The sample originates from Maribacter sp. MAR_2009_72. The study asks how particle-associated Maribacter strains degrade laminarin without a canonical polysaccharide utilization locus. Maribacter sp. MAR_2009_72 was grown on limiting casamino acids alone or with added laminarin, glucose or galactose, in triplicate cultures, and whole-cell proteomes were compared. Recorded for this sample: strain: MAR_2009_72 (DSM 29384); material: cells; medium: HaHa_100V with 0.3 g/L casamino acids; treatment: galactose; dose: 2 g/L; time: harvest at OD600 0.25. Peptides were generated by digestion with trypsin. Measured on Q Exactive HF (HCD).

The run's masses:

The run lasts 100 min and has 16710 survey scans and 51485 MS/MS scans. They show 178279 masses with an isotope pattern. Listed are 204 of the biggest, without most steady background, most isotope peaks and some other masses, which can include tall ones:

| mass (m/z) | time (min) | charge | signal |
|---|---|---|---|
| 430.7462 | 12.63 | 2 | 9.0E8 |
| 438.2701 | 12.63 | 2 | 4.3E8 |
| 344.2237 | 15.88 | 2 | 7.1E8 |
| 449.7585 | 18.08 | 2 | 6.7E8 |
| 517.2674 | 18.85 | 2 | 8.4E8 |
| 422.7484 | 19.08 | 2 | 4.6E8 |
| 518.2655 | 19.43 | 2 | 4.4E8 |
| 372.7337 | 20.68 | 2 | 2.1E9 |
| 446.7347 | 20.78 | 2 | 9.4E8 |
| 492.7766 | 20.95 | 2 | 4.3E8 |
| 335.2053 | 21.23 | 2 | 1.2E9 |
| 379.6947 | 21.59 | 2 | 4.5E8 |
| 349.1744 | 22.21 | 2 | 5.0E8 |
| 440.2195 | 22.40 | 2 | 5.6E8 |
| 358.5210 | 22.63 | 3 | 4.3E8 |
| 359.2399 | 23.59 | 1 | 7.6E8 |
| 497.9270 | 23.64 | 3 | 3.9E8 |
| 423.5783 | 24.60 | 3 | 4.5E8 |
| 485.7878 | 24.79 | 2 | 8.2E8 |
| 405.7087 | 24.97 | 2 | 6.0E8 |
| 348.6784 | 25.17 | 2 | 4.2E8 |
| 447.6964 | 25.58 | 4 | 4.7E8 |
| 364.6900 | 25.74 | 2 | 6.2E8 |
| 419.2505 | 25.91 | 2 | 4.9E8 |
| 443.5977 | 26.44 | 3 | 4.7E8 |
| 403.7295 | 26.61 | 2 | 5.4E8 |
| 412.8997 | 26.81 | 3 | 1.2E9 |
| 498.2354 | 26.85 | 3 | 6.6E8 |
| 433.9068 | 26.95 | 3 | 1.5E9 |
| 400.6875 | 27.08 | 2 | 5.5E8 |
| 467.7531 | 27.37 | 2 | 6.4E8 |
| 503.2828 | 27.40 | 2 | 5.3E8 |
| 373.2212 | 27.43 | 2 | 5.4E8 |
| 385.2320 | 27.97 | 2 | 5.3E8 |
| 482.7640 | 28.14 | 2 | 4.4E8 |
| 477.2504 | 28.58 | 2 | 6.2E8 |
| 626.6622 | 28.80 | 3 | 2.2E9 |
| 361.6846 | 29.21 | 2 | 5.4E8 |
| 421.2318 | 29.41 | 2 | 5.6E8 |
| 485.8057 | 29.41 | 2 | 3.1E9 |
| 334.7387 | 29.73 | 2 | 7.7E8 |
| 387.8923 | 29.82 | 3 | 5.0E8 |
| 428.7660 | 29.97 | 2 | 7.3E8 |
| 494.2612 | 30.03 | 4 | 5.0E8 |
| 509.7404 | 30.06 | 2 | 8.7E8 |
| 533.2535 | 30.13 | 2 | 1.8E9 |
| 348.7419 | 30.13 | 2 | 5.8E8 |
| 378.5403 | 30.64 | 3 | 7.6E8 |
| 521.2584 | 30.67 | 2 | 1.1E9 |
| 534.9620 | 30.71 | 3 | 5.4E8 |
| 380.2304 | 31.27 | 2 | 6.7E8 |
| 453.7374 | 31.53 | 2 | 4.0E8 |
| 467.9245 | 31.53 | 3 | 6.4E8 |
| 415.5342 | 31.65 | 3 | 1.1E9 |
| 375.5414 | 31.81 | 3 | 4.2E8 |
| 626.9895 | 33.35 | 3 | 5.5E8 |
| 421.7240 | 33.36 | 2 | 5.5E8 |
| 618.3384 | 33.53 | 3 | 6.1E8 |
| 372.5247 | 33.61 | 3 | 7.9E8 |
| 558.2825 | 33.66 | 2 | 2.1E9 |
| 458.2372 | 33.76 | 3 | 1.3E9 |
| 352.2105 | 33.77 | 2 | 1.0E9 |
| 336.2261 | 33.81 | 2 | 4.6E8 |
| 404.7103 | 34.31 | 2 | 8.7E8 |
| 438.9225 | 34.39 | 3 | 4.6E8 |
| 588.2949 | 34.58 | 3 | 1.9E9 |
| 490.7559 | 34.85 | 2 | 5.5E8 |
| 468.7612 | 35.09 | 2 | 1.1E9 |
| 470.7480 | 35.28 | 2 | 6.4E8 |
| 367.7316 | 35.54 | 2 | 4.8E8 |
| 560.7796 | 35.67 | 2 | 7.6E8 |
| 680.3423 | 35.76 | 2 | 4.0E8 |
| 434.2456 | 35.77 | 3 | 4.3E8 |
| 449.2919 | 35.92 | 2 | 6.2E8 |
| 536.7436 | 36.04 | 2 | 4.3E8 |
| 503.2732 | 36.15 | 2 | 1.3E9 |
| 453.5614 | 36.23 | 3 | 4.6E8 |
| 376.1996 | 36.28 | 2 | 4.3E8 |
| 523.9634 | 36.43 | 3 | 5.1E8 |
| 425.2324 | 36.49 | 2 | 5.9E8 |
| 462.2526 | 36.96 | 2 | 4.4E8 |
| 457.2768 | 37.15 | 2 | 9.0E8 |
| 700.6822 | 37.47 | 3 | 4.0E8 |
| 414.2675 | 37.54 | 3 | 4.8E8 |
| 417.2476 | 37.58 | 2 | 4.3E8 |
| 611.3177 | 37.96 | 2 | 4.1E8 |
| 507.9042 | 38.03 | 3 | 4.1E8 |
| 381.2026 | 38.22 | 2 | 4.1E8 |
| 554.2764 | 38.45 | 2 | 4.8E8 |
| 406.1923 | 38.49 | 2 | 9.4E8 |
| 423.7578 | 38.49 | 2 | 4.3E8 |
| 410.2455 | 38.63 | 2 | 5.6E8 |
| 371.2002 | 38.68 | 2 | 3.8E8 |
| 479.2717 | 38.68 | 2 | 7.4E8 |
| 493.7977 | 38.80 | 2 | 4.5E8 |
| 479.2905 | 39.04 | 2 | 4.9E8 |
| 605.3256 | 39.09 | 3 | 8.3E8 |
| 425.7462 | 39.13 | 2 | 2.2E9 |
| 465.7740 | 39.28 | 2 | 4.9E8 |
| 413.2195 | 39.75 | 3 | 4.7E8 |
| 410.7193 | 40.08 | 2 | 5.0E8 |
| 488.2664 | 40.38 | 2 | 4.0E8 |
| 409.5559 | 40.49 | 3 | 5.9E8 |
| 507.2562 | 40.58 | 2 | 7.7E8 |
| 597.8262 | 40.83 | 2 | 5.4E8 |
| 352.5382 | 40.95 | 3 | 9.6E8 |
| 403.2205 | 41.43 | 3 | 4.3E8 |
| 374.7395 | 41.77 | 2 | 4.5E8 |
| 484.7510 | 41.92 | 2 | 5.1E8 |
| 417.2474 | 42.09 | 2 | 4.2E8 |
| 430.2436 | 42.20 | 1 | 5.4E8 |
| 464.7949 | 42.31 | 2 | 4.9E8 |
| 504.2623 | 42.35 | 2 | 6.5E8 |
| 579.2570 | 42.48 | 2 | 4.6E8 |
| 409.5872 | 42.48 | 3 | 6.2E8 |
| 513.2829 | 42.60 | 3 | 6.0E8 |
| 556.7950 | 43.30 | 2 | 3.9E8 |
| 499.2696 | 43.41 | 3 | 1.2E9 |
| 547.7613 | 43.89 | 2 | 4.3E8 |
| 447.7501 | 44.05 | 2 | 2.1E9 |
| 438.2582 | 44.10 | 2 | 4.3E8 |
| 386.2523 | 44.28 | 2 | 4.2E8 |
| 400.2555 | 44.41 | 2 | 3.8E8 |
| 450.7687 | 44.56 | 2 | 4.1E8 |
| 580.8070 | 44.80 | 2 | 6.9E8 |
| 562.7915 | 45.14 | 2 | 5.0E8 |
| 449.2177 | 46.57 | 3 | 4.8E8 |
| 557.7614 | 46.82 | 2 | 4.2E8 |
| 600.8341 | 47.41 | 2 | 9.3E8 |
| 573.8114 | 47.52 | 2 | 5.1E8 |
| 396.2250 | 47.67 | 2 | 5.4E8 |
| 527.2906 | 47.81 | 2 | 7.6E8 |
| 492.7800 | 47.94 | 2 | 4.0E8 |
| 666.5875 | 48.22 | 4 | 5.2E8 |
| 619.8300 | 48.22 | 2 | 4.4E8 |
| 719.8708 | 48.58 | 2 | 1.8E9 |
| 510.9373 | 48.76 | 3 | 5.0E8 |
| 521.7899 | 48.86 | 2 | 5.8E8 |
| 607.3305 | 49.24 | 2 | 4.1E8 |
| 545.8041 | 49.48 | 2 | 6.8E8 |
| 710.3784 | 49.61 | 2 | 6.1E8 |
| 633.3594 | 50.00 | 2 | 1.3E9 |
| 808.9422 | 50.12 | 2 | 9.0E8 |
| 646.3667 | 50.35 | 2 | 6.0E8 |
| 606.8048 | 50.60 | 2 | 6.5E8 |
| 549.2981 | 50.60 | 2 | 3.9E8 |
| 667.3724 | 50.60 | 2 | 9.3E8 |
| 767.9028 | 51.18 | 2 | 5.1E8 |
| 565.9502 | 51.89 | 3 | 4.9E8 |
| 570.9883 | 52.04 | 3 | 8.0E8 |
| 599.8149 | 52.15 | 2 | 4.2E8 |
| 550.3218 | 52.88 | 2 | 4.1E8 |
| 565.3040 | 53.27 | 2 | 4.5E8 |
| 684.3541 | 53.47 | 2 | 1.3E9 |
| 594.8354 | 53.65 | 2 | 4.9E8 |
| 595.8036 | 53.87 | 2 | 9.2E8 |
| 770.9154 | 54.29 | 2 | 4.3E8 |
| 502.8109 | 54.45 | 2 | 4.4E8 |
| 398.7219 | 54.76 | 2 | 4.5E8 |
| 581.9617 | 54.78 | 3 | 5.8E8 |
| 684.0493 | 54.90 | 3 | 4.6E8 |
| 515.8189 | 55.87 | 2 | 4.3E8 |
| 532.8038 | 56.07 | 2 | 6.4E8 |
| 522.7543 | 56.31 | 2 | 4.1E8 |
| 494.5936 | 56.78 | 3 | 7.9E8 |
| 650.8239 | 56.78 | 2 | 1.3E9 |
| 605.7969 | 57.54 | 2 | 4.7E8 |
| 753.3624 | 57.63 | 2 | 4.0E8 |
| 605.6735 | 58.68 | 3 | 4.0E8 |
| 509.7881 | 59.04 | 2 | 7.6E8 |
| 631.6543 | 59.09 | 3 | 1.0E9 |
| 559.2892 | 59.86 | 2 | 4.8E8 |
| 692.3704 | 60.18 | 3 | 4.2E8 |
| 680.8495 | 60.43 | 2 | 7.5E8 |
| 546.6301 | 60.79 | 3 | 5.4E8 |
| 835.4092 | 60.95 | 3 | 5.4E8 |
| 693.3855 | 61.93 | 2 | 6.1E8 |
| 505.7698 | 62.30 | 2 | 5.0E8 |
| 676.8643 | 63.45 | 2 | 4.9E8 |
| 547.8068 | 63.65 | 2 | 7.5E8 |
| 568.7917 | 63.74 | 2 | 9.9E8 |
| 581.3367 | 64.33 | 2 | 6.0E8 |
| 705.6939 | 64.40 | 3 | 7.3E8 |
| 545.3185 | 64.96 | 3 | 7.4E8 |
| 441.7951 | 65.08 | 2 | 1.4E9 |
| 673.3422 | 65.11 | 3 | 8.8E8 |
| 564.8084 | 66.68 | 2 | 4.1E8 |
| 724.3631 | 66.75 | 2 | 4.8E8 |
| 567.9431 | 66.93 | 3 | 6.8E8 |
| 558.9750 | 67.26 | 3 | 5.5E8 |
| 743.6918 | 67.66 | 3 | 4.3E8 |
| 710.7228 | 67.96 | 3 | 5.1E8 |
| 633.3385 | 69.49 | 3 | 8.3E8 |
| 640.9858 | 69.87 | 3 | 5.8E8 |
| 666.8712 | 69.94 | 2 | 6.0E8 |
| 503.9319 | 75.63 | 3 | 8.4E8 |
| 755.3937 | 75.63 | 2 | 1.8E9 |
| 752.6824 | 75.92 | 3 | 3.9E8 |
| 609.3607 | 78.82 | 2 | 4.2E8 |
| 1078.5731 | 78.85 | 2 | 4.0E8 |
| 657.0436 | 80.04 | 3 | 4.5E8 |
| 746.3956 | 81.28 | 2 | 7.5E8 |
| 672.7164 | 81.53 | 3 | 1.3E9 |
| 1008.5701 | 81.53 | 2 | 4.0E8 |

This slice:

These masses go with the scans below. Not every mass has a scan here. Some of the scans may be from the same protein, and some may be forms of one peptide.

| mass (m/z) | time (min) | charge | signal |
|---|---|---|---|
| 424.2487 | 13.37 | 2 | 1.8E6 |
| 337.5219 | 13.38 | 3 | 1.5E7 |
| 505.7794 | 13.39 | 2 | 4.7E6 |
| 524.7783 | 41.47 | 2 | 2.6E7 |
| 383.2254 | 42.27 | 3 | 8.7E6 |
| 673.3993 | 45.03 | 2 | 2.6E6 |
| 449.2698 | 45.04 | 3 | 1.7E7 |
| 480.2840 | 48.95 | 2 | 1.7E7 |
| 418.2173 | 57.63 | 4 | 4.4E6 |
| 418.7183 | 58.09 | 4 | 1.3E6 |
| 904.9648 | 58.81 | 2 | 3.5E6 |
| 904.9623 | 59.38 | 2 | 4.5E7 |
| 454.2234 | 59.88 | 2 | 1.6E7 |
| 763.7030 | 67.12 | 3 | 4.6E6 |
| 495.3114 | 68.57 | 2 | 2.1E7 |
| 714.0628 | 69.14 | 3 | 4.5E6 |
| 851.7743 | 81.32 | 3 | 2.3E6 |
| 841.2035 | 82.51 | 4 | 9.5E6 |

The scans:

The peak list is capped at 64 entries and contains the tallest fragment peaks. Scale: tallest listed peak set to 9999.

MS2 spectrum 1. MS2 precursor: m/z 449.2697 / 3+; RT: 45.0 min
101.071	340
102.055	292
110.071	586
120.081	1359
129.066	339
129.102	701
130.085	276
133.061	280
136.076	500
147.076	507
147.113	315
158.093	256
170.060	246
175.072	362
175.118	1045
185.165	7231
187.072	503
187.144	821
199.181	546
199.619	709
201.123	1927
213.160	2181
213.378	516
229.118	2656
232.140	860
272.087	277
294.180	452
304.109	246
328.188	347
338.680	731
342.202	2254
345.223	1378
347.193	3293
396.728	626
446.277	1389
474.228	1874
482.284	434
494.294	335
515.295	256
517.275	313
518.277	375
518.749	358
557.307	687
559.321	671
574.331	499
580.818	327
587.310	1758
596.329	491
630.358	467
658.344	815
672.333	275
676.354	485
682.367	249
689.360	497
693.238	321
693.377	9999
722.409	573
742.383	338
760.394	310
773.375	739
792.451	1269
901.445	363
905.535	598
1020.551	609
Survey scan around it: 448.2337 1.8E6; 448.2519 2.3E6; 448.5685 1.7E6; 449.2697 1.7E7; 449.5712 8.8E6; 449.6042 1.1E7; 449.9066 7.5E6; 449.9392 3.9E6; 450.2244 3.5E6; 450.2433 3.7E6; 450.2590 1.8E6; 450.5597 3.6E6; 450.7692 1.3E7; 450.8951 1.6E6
Ions assigned:
ion	m/z
y1	175.12
y3	345.22
y4	482.28
y5	596.33
y6	693.38
y6^2	347.19
y7	792.45
y7^2	396.73
y8	905.54
y9	1020.55
b2	213.16
y1-NH3	158.09
y6-NH3	676.35
y6-NH3^2	338.68
a2	185.17
int ID-CO	201.12
int ID	229.12
int DIV	328.19
int IID	342.20
Imm-H	110.07
Possible sequences: {"VIIDIVPNHVAR": 0.99}
From: Glycosidase (SAMN05192545_3845, A0ABY0V028, Maribacter dokdonensis)
Likely interfering peptide: RWMIADQTLGR [z=3] - y2 232.14, b3 474.23, y5 574.33, b4 587.31, y6 689.36, y7 760.39, b6 773.38

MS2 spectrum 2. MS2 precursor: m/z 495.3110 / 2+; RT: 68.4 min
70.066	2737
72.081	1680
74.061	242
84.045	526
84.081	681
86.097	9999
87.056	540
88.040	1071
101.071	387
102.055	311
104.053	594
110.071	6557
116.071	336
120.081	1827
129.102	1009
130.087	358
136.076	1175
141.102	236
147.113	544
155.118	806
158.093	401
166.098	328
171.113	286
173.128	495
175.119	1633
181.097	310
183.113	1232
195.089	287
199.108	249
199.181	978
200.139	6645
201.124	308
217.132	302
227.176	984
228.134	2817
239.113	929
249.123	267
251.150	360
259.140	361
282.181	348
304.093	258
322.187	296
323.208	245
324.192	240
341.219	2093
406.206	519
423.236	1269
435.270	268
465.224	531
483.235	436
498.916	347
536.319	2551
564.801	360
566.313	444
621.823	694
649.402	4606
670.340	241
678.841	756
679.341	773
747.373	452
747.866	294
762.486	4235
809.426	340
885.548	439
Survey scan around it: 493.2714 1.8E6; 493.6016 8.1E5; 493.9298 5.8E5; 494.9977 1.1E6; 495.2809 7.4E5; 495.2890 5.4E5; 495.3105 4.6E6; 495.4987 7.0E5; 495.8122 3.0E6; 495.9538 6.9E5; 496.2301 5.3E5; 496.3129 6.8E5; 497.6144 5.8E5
Ions assigned:
ion	m/z
y1	175.12
y3	423.24
y4	536.32
y5	649.40
y6	762.49
b2	228.13
b3	341.22
y1-NH3	158.09
y2-NH3	259.14
y3-NH3	406.21
b3-H2O	323.21
b3-NH3	324.19
a1	87.06
a2	200.14
int LL-CO	199.18
int LL	227.18
int FT	249.12
Imm-T	74.06
Imm-L/I	86.10
Imm-F	120.08
Possible sequences: {"NLLLIFTR": 0.99}
From: Glycosyltransferase (SAMN05192545_3892, A0ABY0V0D3, Maribacter dokdonensis)

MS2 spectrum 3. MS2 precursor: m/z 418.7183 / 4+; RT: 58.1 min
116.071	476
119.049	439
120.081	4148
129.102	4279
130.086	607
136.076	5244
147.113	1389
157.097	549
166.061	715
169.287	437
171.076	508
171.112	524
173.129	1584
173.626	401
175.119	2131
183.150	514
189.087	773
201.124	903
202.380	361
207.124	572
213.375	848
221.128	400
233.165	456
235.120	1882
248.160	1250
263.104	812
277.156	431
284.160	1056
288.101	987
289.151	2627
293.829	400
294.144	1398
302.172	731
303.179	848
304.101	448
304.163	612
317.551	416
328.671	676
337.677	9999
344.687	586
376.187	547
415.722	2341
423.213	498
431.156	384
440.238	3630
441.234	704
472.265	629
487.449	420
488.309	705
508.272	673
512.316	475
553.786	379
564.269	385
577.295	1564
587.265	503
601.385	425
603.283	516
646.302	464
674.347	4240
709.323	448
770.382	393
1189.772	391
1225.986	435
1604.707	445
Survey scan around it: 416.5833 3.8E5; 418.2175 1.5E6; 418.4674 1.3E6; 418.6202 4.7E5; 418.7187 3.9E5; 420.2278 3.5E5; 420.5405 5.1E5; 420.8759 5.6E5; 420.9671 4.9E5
Ions assigned:
ion	m/z
y1	175.12
y2	303.18
y3	440.24
y4	577.30
y4^2	289.15
y5	674.35
y5^2	337.68
y7^2	415.72
y8^2	472.27
b2	189.09
b3	302.17
b5	564.27
y3-NH3	423.21
b2-H2O	171.08
b3-H2O	284.16
b6-H2O	709.32
int GV-CO	129.10
int GV	157.10
int IG	171.11
int SI-CO	173.13
int SI	201.12
int PH-CO	207.12
int PH	235.12
int FD	263.10
int YI	277.16
int IFD	376.19
Imm-F	120.08
Imm-Y	136.08
Possible sequences: {"TSIFDYIGVPHHQR selected as M+2": 0.99}
From: Glycosidase (SAMN05192545_3845, A0ABY0V028, Maribacter dokdonensis)

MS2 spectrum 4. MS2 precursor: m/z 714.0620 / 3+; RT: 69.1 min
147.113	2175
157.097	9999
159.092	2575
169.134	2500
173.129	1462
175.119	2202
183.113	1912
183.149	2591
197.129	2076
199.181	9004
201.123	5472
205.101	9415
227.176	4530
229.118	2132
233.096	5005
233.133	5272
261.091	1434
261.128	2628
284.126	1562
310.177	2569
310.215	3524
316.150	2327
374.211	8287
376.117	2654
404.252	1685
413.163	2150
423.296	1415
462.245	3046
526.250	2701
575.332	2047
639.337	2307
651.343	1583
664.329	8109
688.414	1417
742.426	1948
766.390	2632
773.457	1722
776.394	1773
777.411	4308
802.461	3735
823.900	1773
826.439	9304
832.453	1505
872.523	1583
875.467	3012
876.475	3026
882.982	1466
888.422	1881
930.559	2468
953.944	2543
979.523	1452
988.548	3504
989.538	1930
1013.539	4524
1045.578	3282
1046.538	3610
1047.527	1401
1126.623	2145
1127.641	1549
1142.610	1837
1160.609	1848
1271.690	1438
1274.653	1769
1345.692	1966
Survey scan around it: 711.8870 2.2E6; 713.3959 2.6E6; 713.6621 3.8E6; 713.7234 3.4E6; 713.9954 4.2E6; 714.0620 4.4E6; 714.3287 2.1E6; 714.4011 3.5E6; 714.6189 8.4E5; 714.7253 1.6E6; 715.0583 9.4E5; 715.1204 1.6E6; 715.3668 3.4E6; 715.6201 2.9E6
Ions assigned:
ion	m/z
y1	147.11
y7	773.46
y8	872.52
y12	1271.69
y14^2	742.43
b2	229.12
b3	316.15
b5-H2O	526.25
b6-H2O	639.34
b19-H2O^2	988.55
a2	201.12
Possible sequences: {"EVSLDILVENGVVGKNDLVK": 0.90}
Likely interfering peptide: TMMEDWANDDKNLLTWR [z=3] - y1 175.12, b2 233.10, y3 462.25, y4 575.33, y5 688.41, y6 802.46, y8 1045.58, y9 1160.61, y10 1274.65, y11 1345.69

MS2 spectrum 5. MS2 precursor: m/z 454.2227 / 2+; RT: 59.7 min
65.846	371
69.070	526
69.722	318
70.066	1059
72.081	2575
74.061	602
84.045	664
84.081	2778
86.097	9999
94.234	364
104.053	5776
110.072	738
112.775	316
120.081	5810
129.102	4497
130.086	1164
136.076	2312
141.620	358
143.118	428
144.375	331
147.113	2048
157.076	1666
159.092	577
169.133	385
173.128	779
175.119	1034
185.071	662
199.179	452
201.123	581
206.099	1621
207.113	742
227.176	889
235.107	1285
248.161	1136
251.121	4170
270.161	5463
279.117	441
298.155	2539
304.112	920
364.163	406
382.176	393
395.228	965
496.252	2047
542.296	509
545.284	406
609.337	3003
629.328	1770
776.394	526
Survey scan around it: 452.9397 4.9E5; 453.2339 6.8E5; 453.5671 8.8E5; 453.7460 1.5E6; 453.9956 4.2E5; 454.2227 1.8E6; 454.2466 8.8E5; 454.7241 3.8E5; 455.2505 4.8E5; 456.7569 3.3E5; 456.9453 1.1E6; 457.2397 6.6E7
Ions assigned:
ion	m/z
y1	147.11
y2	248.16
y3	395.23
y4	542.30
y5	629.33
y6	776.39
b2	279.12
y1-H2O	129.10
y1-NH3	130.09
a2	251.12
int FSF-H2O	364.16
int FSF	382.18
Imm-T	74.06
Imm-K-NH3	84.08
Imm-M	104.05
Imm-F	120.08
Possible sequences: {"MFSFFTK": 0.99}
From: protein-tyrosine-phosphatase (CJ263_00510, A0A223V0H2, Maribacter cobaltidurans)

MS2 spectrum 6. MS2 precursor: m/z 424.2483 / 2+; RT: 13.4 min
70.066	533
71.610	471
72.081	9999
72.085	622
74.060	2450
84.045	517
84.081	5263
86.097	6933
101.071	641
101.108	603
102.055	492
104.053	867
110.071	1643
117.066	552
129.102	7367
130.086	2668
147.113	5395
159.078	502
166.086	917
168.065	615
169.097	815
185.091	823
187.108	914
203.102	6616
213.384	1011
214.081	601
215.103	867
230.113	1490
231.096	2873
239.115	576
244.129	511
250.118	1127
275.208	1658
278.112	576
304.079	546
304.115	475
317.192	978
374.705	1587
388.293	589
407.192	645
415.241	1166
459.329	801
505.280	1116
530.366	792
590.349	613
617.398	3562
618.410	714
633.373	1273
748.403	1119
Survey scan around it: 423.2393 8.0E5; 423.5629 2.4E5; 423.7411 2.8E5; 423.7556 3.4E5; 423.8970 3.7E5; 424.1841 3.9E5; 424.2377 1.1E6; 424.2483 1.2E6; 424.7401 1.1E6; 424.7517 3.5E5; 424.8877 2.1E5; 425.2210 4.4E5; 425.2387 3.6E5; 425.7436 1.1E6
Ions assigned:
ion	m/z
y1	147.11
y2	275.21
y3	388.29
y4	459.33
y5	530.37
y6	617.40
b2	231.10
y1-H2O	129.10
y1-NH3	130.09
a1	74.06
a2	203.10
p-H2O^2	415.24
int SA	159.08
int SAA	230.11
Imm-E-H2O	84.05
Imm-K-NH3	84.08
Imm-L/I	86.10
Imm-K	101.11
Imm-E	102.06
Possible sequences: {"TESAALKK": 0.99}
From: Uncharacterized conserved protein YegL, contains vWA domain of TerY type (SAMN05192545_1439, A0ABY0UCT1, Maribacter dokdonensis)

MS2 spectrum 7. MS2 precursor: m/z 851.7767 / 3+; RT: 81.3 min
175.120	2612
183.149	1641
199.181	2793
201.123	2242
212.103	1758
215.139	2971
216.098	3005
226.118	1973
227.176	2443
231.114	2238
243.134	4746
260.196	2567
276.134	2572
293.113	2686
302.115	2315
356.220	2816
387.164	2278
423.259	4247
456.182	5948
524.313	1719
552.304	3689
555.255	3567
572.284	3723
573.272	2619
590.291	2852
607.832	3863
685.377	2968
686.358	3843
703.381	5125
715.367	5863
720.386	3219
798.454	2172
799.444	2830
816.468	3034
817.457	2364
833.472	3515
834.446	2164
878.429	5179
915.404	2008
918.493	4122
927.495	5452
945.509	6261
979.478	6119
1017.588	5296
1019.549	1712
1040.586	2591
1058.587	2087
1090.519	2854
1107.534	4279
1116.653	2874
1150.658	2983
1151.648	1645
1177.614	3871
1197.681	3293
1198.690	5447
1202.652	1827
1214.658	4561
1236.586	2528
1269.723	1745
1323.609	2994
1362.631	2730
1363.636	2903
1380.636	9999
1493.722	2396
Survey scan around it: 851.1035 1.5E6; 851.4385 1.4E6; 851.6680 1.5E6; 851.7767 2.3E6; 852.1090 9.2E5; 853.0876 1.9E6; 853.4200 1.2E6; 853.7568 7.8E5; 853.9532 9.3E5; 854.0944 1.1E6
Ions assigned:
ion	m/z
y2	260.20
y3	423.26
y4	552.30
y5	715.37
y6	878.43
y7	979.48
y8	1107.53
y9	1236.59
y10	1323.61
y11	1380.64
y12	1493.72
b2	276.13
b5	590.29
b6	703.38
b7	816.47
b8	945.51
b9	1058.59
y8-NH3	1090.52
y11-H2O	1362.63
b3-NH3	387.16
b5-H2O	572.28
b5-NH3	573.27
b6-H2O	685.38
b6-NH3	686.36
b7-H2O	798.45
b7-NH3	799.44
b8-H2O	927.50
b9-H2O	1040.59
int LL-CO	199.18
int LE-CO	215.14
int QS	216.10
int LL	227.18
int LE	243.13
int YE	293.11
int LLE	356.22
y11-H2O 13C	1363.64
Possible sequences: {"QFQSVLLELLGSEQTYYEYIK selected as M+2": 0.99}

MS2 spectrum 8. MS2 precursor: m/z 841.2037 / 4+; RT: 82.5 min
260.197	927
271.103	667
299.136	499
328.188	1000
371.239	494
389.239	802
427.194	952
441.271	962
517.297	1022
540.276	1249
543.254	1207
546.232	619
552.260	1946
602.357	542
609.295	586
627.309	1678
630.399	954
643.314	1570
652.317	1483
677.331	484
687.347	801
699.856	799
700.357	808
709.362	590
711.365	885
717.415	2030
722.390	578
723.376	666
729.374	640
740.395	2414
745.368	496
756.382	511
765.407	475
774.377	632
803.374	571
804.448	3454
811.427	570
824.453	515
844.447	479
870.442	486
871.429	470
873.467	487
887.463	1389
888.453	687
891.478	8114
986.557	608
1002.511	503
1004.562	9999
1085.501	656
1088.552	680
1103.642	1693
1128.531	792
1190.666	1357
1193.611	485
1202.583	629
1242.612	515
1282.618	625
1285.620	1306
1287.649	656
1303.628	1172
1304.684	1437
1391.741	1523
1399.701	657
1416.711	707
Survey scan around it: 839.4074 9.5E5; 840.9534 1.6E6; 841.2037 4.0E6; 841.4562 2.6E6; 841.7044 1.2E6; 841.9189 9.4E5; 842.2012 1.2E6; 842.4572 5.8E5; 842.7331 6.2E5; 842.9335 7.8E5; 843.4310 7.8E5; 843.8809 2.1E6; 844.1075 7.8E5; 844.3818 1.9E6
Ions assigned:
ion	m/z
y2	260.20
y3	389.24
y4	517.30
y6	717.42
y7	804.45
y8	891.48
y9	1004.56
y10	1103.64
y11	1190.67
y13	1391.74
b6	627.31
b7	740.40
b8	887.46
b11	1202.58
b12	1303.63
b13	1416.71
y8-H2O	873.47
y9-H2O	986.56
b6-H2O	609.30
b7-H2O	722.39
b8-NH3	870.44
b12-H2O	1285.62
int SPN	299.14
int VLD	328.19
int PNSQ	427.19
int LVLD	441.27
int PNSQI	540.28
int PNSQIF	687.35
Possible sequences: {"ISPNSQIFSNNTLLVLDLSNSVLSSSLQELK selected as M+1": 0.90}

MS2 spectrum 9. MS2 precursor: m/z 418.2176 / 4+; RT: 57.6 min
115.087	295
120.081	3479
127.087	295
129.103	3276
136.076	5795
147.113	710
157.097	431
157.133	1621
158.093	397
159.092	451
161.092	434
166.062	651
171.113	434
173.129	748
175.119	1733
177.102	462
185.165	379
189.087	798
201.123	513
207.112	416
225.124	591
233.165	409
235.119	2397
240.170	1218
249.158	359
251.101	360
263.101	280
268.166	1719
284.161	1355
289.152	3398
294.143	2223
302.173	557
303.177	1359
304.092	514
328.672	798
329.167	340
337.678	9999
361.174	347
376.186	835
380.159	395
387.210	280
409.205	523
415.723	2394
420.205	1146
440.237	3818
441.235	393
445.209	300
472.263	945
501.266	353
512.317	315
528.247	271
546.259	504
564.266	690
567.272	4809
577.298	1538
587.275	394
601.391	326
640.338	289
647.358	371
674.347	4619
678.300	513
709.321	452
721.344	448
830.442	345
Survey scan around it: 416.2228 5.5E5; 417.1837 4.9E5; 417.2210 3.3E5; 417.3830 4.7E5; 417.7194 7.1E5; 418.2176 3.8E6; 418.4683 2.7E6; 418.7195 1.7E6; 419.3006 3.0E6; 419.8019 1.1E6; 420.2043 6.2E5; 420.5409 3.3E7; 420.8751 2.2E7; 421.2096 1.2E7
Ions assigned:
ion	m/z
y1	175.12
y2	303.18
y3	440.24
y4	577.30
y4^2	289.15
y5	674.35
y5^2	337.68
y6^2	387.21
y7	830.44
y7^2	415.72
y8^2	472.26
b2	189.09
b3	302.17
b5	564.27
y1-NH3	158.09
y5-NH3^2	329.17
b3-H2O	284.16
b5-H2O	546.26
b6-H2O	709.32
a2	161.09
int GV-CO	129.10
int GV	157.10
int IG	171.11
int SI-CO	173.13
int SI	201.12
int PH	235.12
int FD	263.10
int IFD	376.19
Imm-F	120.08
Imm-Y	136.08
Possible sequences: {"TSIFDYIGVPHHQR": 0.99}
From: Glycosidase (SAMN05192545_3845, A0ABY0V028, Maribacter dokdonensis)

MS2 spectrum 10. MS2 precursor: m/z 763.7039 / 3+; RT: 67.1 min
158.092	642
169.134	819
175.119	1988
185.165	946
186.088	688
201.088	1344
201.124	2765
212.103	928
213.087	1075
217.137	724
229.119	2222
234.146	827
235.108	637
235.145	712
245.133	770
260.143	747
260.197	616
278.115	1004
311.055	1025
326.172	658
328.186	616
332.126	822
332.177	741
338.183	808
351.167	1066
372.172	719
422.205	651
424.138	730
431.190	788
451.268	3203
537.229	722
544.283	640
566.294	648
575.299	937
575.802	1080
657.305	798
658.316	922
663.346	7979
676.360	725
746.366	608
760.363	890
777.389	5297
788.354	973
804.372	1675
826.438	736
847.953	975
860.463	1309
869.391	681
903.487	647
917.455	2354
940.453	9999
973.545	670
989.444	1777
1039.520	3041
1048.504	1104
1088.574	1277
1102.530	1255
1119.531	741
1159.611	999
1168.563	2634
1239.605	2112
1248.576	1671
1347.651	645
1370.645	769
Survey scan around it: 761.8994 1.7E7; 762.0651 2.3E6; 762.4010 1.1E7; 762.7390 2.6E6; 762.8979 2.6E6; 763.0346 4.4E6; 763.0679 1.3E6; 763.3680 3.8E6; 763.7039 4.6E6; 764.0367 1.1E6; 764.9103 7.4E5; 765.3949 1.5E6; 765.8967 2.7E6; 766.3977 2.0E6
Ions assigned:
ion	m/z
y1	175.12
y2	338.18
y3	451.27
y4	566.29
y5	663.35
y5^2	332.18
y6	777.39
y7	940.45
y8	1039.52
y9	1168.56
y10	1239.61
y11	1370.65
b2	260.14
b6	657.31
b7	804.37
b8	917.46
b9	1048.50
b10	1119.53
b11	1248.58
b12	1347.65
y1-NH3	158.09
y6-NH3	760.36
int AE	201.09
int EV-CO	201.12
int NP	212.10
int PD	213.09
int LM-CO	217.14
int EV	229.12
int LM	245.13
int YN	278.12
int PDL	326.17
int MAE	332.13
int PDAF	431.19
Possible sequences: {"MKNPDAFLMAEVYNPDLYR selected as M+2": 0.99}
From: Glycosidase (SAMN05192545_3845, A0ABY0V028, Maribacter dokdonensis)

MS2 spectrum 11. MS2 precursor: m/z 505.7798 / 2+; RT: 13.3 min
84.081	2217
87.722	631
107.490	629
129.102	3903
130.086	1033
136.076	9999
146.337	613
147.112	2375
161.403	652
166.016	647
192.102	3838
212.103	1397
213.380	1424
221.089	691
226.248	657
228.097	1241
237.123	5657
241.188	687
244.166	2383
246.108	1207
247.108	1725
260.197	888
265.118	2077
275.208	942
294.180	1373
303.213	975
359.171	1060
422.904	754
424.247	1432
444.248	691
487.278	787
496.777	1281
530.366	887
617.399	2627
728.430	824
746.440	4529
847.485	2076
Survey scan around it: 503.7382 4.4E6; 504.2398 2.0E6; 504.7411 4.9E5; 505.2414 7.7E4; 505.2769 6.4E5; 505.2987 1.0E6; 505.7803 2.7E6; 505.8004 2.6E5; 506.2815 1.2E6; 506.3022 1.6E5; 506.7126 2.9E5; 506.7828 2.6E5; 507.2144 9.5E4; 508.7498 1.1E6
Against scan 6, the neutral mass is about 163.06 Da heavier. The two peak together, so the shorter may have broken off the longer in the ion source. The peaks in common include scan 6's y1, y2, y5 and y6.
Ions assigned:
ion	m/z
y1	147.11
y2	275.21
y5	530.37
y6	617.40
y7	746.44
y8	847.49
y8^2	424.25
b2	265.12
y1-H2O	129.10
y1-NH3	130.09
y7-H2O	728.43
b2-H2O	247.11
a2	237.12
p-H2O^2	496.78
Imm-K-NH3	84.08
Imm-Y	136.08
Possible sequences: {"YTESAALKK": 0.99}
From: Uncharacterized conserved protein YegL, contains vWA domain of TerY type (SAMN05192545_1439, A0ABY0UCT1, Maribacter dokdonensis)

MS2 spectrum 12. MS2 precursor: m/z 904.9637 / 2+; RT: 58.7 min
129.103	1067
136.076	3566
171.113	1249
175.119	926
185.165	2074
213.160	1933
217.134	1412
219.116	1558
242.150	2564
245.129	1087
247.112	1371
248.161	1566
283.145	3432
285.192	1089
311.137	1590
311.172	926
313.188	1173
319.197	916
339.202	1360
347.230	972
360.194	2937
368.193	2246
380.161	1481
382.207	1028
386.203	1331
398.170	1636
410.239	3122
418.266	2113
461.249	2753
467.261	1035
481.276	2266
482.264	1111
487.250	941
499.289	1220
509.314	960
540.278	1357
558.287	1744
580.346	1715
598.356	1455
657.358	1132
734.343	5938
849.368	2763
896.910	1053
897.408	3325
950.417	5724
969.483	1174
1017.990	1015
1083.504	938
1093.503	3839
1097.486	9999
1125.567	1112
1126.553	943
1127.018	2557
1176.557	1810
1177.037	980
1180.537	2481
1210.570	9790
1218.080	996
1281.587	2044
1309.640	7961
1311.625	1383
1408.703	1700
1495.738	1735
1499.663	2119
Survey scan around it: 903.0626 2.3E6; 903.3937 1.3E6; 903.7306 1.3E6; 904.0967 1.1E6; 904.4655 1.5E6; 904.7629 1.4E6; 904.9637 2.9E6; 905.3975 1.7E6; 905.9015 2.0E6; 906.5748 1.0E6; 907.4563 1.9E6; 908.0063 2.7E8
Ions assigned:
ion	m/z
y1	175.12
y4	461.25
y7	734.34
y8	849.37
y9	950.42
y10	1097.49
y11	1210.57
y12	1309.64
y13	1408.70
y14	1495.74
b2	171.11
b3	242.15
b4	313.19
b6	499.29
b7	598.36
b5-H2O	382.21
b6-H2O	481.28
b7-H2O	580.35
a4	285.19
int VL-CO	185.17
int VL	213.16
Possible sequences: {"IGAASVVLFTDGTDQASR selected as M+1": 0.85, "IGAASVVIFTDGTDQASR selected as M+1": 0.15}
Leucine and isoleucine cannot be told apart here.
From: Uncharacterized conserved protein YegL, contains vWA domain of TerY type (SAMN05192545_1439, A0ABY0UCT1, Maribacter dokdonensis)

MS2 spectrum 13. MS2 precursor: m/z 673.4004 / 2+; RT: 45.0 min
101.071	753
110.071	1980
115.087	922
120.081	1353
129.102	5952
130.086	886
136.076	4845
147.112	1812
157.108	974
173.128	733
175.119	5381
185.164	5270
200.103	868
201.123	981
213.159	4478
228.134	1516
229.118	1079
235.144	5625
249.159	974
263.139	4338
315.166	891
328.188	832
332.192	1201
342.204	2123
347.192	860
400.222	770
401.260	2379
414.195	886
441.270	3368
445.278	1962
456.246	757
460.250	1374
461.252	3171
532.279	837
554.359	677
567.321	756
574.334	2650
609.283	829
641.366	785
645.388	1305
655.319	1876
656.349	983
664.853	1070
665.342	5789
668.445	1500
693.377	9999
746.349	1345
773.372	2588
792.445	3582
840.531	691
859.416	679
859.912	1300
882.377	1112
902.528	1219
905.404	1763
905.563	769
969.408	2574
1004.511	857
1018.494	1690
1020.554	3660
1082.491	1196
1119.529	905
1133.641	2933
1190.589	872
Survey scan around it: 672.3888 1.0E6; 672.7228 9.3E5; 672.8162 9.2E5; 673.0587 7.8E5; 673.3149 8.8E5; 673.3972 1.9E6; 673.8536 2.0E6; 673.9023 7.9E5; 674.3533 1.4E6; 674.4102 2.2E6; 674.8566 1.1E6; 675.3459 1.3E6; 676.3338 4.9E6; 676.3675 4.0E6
Same neutral mass as scan 1, at another charge and at about the same time. Shared peaks include that scan's b2, y1, y6, y6^2, y7 and y9.
Ions assigned:
ion	m/z
y1	175.12
y6	693.38
y6^2	347.19
y7	792.45
y9	1020.55
y10	1133.64
y10^2	567.32
b2	213.16
b4	441.27
b5	554.36
y1-H2O	157.11
a2	185.16
int DIV	328.19
int IID	342.20
Imm-H	110.07
Possible sequences: {"VIIDIVPNHVAR": 0.99}
From: Glycosidase (SAMN05192545_3845, A0ABY0V028, Maribacter dokdonensis)

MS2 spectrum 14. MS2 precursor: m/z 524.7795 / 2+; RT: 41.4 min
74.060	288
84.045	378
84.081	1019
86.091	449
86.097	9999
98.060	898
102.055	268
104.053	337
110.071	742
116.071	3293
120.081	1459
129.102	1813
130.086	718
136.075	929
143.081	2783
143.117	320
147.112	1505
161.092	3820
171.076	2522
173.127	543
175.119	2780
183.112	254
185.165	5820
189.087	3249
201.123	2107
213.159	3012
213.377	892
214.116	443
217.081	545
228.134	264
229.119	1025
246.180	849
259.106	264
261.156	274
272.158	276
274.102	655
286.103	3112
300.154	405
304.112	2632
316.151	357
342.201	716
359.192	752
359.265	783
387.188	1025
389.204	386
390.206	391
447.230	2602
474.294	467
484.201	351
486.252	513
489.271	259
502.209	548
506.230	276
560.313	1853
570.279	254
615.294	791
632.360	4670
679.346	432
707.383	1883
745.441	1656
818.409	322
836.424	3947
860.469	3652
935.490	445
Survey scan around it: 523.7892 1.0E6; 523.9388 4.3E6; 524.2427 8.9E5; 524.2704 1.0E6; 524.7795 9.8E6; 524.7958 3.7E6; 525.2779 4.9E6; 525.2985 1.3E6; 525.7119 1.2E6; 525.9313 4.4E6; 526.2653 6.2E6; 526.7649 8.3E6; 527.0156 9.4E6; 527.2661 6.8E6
Ions assigned:
ion	m/z
y1	147.11
y2	246.18
y3	359.27
y4	474.29
y6	632.36
y7	745.44
y8	860.47
b2	189.09
b3	304.11
y1-H2O	129.10
y1-NH3	130.09
y5-H2O^2	272.16
b2-H2O	171.08
b3-H2O	286.10
a2	161.09
int DI-CO	201.12
int TD	217.08
int DI	229.12
int ASD	274.10
int DIA	300.15
int SDL	316.15
int DIAS	387.19
Imm-T	74.06
Imm-K-NH3	84.08
Imm-L/I	86.10
Possible sequences: {"STDIASDLVK": 0.99}
From: Uncharacterized conserved protein YegL, contains vWA domain of TerY type (SAMN05192545_1439, A0ABY0UCT1, Maribacter dokdonensis)
Likely interfering peptide: IVEFIGSQR [z=2] - y1 175.12, b2 213.16, b3 342.20, y3 390.21, y4 447.23, b4 489.27, y5 560.31, y6 707.38, y7 836.42, y8 935.49

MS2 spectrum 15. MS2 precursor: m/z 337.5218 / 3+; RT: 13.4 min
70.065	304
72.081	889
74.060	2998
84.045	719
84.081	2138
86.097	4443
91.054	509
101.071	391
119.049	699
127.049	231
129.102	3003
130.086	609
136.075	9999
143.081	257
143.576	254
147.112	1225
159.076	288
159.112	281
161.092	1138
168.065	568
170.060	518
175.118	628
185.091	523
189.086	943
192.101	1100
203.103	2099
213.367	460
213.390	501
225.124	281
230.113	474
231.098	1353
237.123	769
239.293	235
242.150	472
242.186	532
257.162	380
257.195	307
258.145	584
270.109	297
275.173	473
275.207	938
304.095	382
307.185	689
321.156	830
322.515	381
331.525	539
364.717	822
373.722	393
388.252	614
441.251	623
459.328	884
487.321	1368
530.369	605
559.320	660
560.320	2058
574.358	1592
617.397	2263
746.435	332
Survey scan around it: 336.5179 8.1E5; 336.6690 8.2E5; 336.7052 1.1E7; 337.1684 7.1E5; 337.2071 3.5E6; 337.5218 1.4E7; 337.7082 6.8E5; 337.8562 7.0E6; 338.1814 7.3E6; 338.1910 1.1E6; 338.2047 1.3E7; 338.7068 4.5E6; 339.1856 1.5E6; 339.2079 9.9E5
Same neutral mass as scan 11, in a different charge state and at about the same time. The peaks in common include scan 11's y1, y2, y5, y6 and y7.
Ions assigned:
ion	m/z
y1	147.11
y1^2	74.06
y2	275.21
y4	459.33
y5	530.37
y6	617.40
y7	746.44
y7^2	373.72
y1-H2O	129.10
y1-NH3	130.09
y2-H2O	257.20
y7-H2O^2	364.72
a2	237.12
int AA	143.08
int SA	159.08
int TE-CO	203.10
int SAA	230.11
int TE	231.10
int LK	242.19
Imm-E-H2O	84.05
Imm-K-NH3	84.08
Imm-L/I	86.10
Imm-Y	136.08
Possible sequences: {"YTESAALKK": 0.99}
From: Uncharacterized conserved protein YegL, contains vWA domain of TerY type (SAMN05192545_1439, A0ABY0UCT1, Maribacter dokdonensis)

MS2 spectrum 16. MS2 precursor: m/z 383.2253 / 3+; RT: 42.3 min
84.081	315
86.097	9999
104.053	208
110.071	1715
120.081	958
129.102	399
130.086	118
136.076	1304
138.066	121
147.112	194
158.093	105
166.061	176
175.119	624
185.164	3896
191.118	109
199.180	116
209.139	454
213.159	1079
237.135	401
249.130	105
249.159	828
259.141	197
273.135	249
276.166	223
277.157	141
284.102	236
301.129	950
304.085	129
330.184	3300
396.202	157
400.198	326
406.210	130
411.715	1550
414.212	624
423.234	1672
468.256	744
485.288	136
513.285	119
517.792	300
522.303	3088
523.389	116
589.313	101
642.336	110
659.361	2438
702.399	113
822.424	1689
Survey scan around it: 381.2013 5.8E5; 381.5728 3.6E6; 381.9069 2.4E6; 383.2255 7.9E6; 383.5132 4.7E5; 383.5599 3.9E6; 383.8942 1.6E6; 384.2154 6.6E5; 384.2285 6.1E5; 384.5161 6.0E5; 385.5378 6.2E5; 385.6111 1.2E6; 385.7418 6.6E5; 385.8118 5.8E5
Ions assigned:
ion	m/z
y1	175.12
y2	276.17
y3	423.23
y4	522.30
y5	659.36
y5^2	330.18
y6	822.42
y6^2	411.72
y7^2	468.26
y8^2	517.79
b2	213.16
y1-NH3	158.09
y2-NH3	259.14
y3-NH3	406.21
y5-NH3	642.34
a2	185.16
int HV-CO	209.14
int HV	237.14
int YH-CO	273.14
int YH	301.13
int YHV	400.20
int IYH	414.21
Imm-L/I	86.10
Imm-H	110.07
Imm-F	120.08
Imm-Y	136.08
Possible sequences: {"IVIYHVFTR": 0.99}
From: Glycosidase (SAMN05192545_3845, A0ABY0V028, Maribacter dokdonensis)

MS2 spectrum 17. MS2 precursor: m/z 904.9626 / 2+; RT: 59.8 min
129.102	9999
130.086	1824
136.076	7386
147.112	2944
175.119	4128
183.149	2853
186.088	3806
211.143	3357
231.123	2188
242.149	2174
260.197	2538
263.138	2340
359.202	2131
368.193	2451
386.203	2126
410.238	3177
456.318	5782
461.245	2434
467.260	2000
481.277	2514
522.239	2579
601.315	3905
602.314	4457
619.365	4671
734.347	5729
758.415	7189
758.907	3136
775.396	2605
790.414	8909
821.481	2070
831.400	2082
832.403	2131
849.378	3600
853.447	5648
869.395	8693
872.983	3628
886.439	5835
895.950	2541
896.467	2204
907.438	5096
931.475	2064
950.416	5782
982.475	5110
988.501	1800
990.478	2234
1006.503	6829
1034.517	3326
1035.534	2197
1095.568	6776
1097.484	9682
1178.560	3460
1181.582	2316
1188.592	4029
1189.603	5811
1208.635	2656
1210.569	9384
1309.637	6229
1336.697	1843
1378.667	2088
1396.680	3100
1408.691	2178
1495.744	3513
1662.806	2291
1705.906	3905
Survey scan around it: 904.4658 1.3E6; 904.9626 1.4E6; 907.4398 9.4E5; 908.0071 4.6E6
Ions assigned:
ion	m/z
y1	175.12
y4	461.25
y7	734.35
y8	849.38
y9	950.42
y10	1097.48
y11	1210.57
y12	1309.64
y13	1408.69
y14	1495.74
b3	242.15
b6-H2O	481.28
p-NH3^2	895.95
Possible sequences: {"IGAASVVLFTDGTDQASR selected as M+1": 0.85, "IGAASVVIFTDGTDQASR selected as M+1": 0.15}
Leucine and isoleucine cannot be told apart here.
From: Uncharacterized conserved protein YegL, contains vWA domain of TerY type (SAMN05192545_1439, A0ABY0UCT1, Maribacter dokdonensis)

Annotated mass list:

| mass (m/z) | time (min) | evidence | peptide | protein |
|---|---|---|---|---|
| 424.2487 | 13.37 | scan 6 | TESAALKK | Uncharacterized conserved protein YegL, contains vWA domain of TerY type (A0ABY0UCT1) |
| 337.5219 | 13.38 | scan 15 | YTESAALKK | Uncharacterized conserved protein YegL, contains vWA domain of TerY type (A0ABY0UCT1) |
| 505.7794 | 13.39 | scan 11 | YTESAALKK | Uncharacterized conserved protein YegL, contains vWA domain of TerY type (A0ABY0UCT1) |
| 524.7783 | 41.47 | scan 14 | STDIASDLVK | Uncharacterized conserved protein YegL, contains vWA domain of TerY type (A0ABY0UCT1) |
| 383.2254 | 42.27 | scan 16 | IVIYHVFTR | Glycosidase (A0ABY0V028) |
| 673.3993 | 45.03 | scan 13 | VIIDIVPNHVAR | Glycosidase (A0ABY0V028) |
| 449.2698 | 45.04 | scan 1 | VIIDIVPNHVAR | Glycosidase (A0ABY0V028) |
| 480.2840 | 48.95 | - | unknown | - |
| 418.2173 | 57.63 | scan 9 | TSIFDYIGVPHHQR | Glycosidase (A0ABY0V028) |
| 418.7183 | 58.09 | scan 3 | TSIFDYIGVPHHQR selected as M+2 | Glycosidase (A0ABY0V028) |
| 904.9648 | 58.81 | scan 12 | IGAASVVLFTDGTDQASR selected as M+1 | Uncharacterized conserved protein YegL, contains vWA domain of TerY type (A0ABY0UCT1) |
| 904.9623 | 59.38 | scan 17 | IGAASVVLFTDGTDQASR selected as M+1 | Uncharacterized conserved protein YegL, contains vWA domain of TerY type (A0ABY0UCT1) |
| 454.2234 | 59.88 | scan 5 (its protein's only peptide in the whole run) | MFSFFTK | protein-tyrosine-phosphatase (A0A223V0H2) (rests on one peptide) |
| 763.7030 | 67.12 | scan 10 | MKNPDAFLMAEVYNPDLYR selected as M+2 | Glycosidase (A0ABY0V028) |
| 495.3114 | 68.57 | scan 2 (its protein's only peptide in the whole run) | NLLLIFTR | Glycosyltransferase (A0ABY0V0D3) (rests on one peptide) |
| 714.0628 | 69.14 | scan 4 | EVSLDILVENGVVGKNDLVK | - |
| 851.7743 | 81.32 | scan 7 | QFQSVLLELLGSEQTYYEYIK selected as M+2 | - |
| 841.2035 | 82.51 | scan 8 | ISPNSQIFSNNTLLVLDLSNSVLSSSLQELK selected as M+1 | - |

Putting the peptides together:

- Scans 1, 3, 9, 10, 13 and 16: 4 peptides of Glycosidase (SAMN05192545_3845, A0ABY0V028, Maribacter dokdonensis). These scans cover residues 5-13, 127-138, 308-326 and 437-450 of its 591 residues.
- Scans 6, 11, 12, 14, 15 and 17: 4 peptides of Uncharacterized conserved protein YegL, contains vWA domain of TerY type (SAMN05192545_1439, A0ABY0UCT1, Maribacter dokdonensis). These scans cover residues 216-225 and 233-259 of its 363 residues.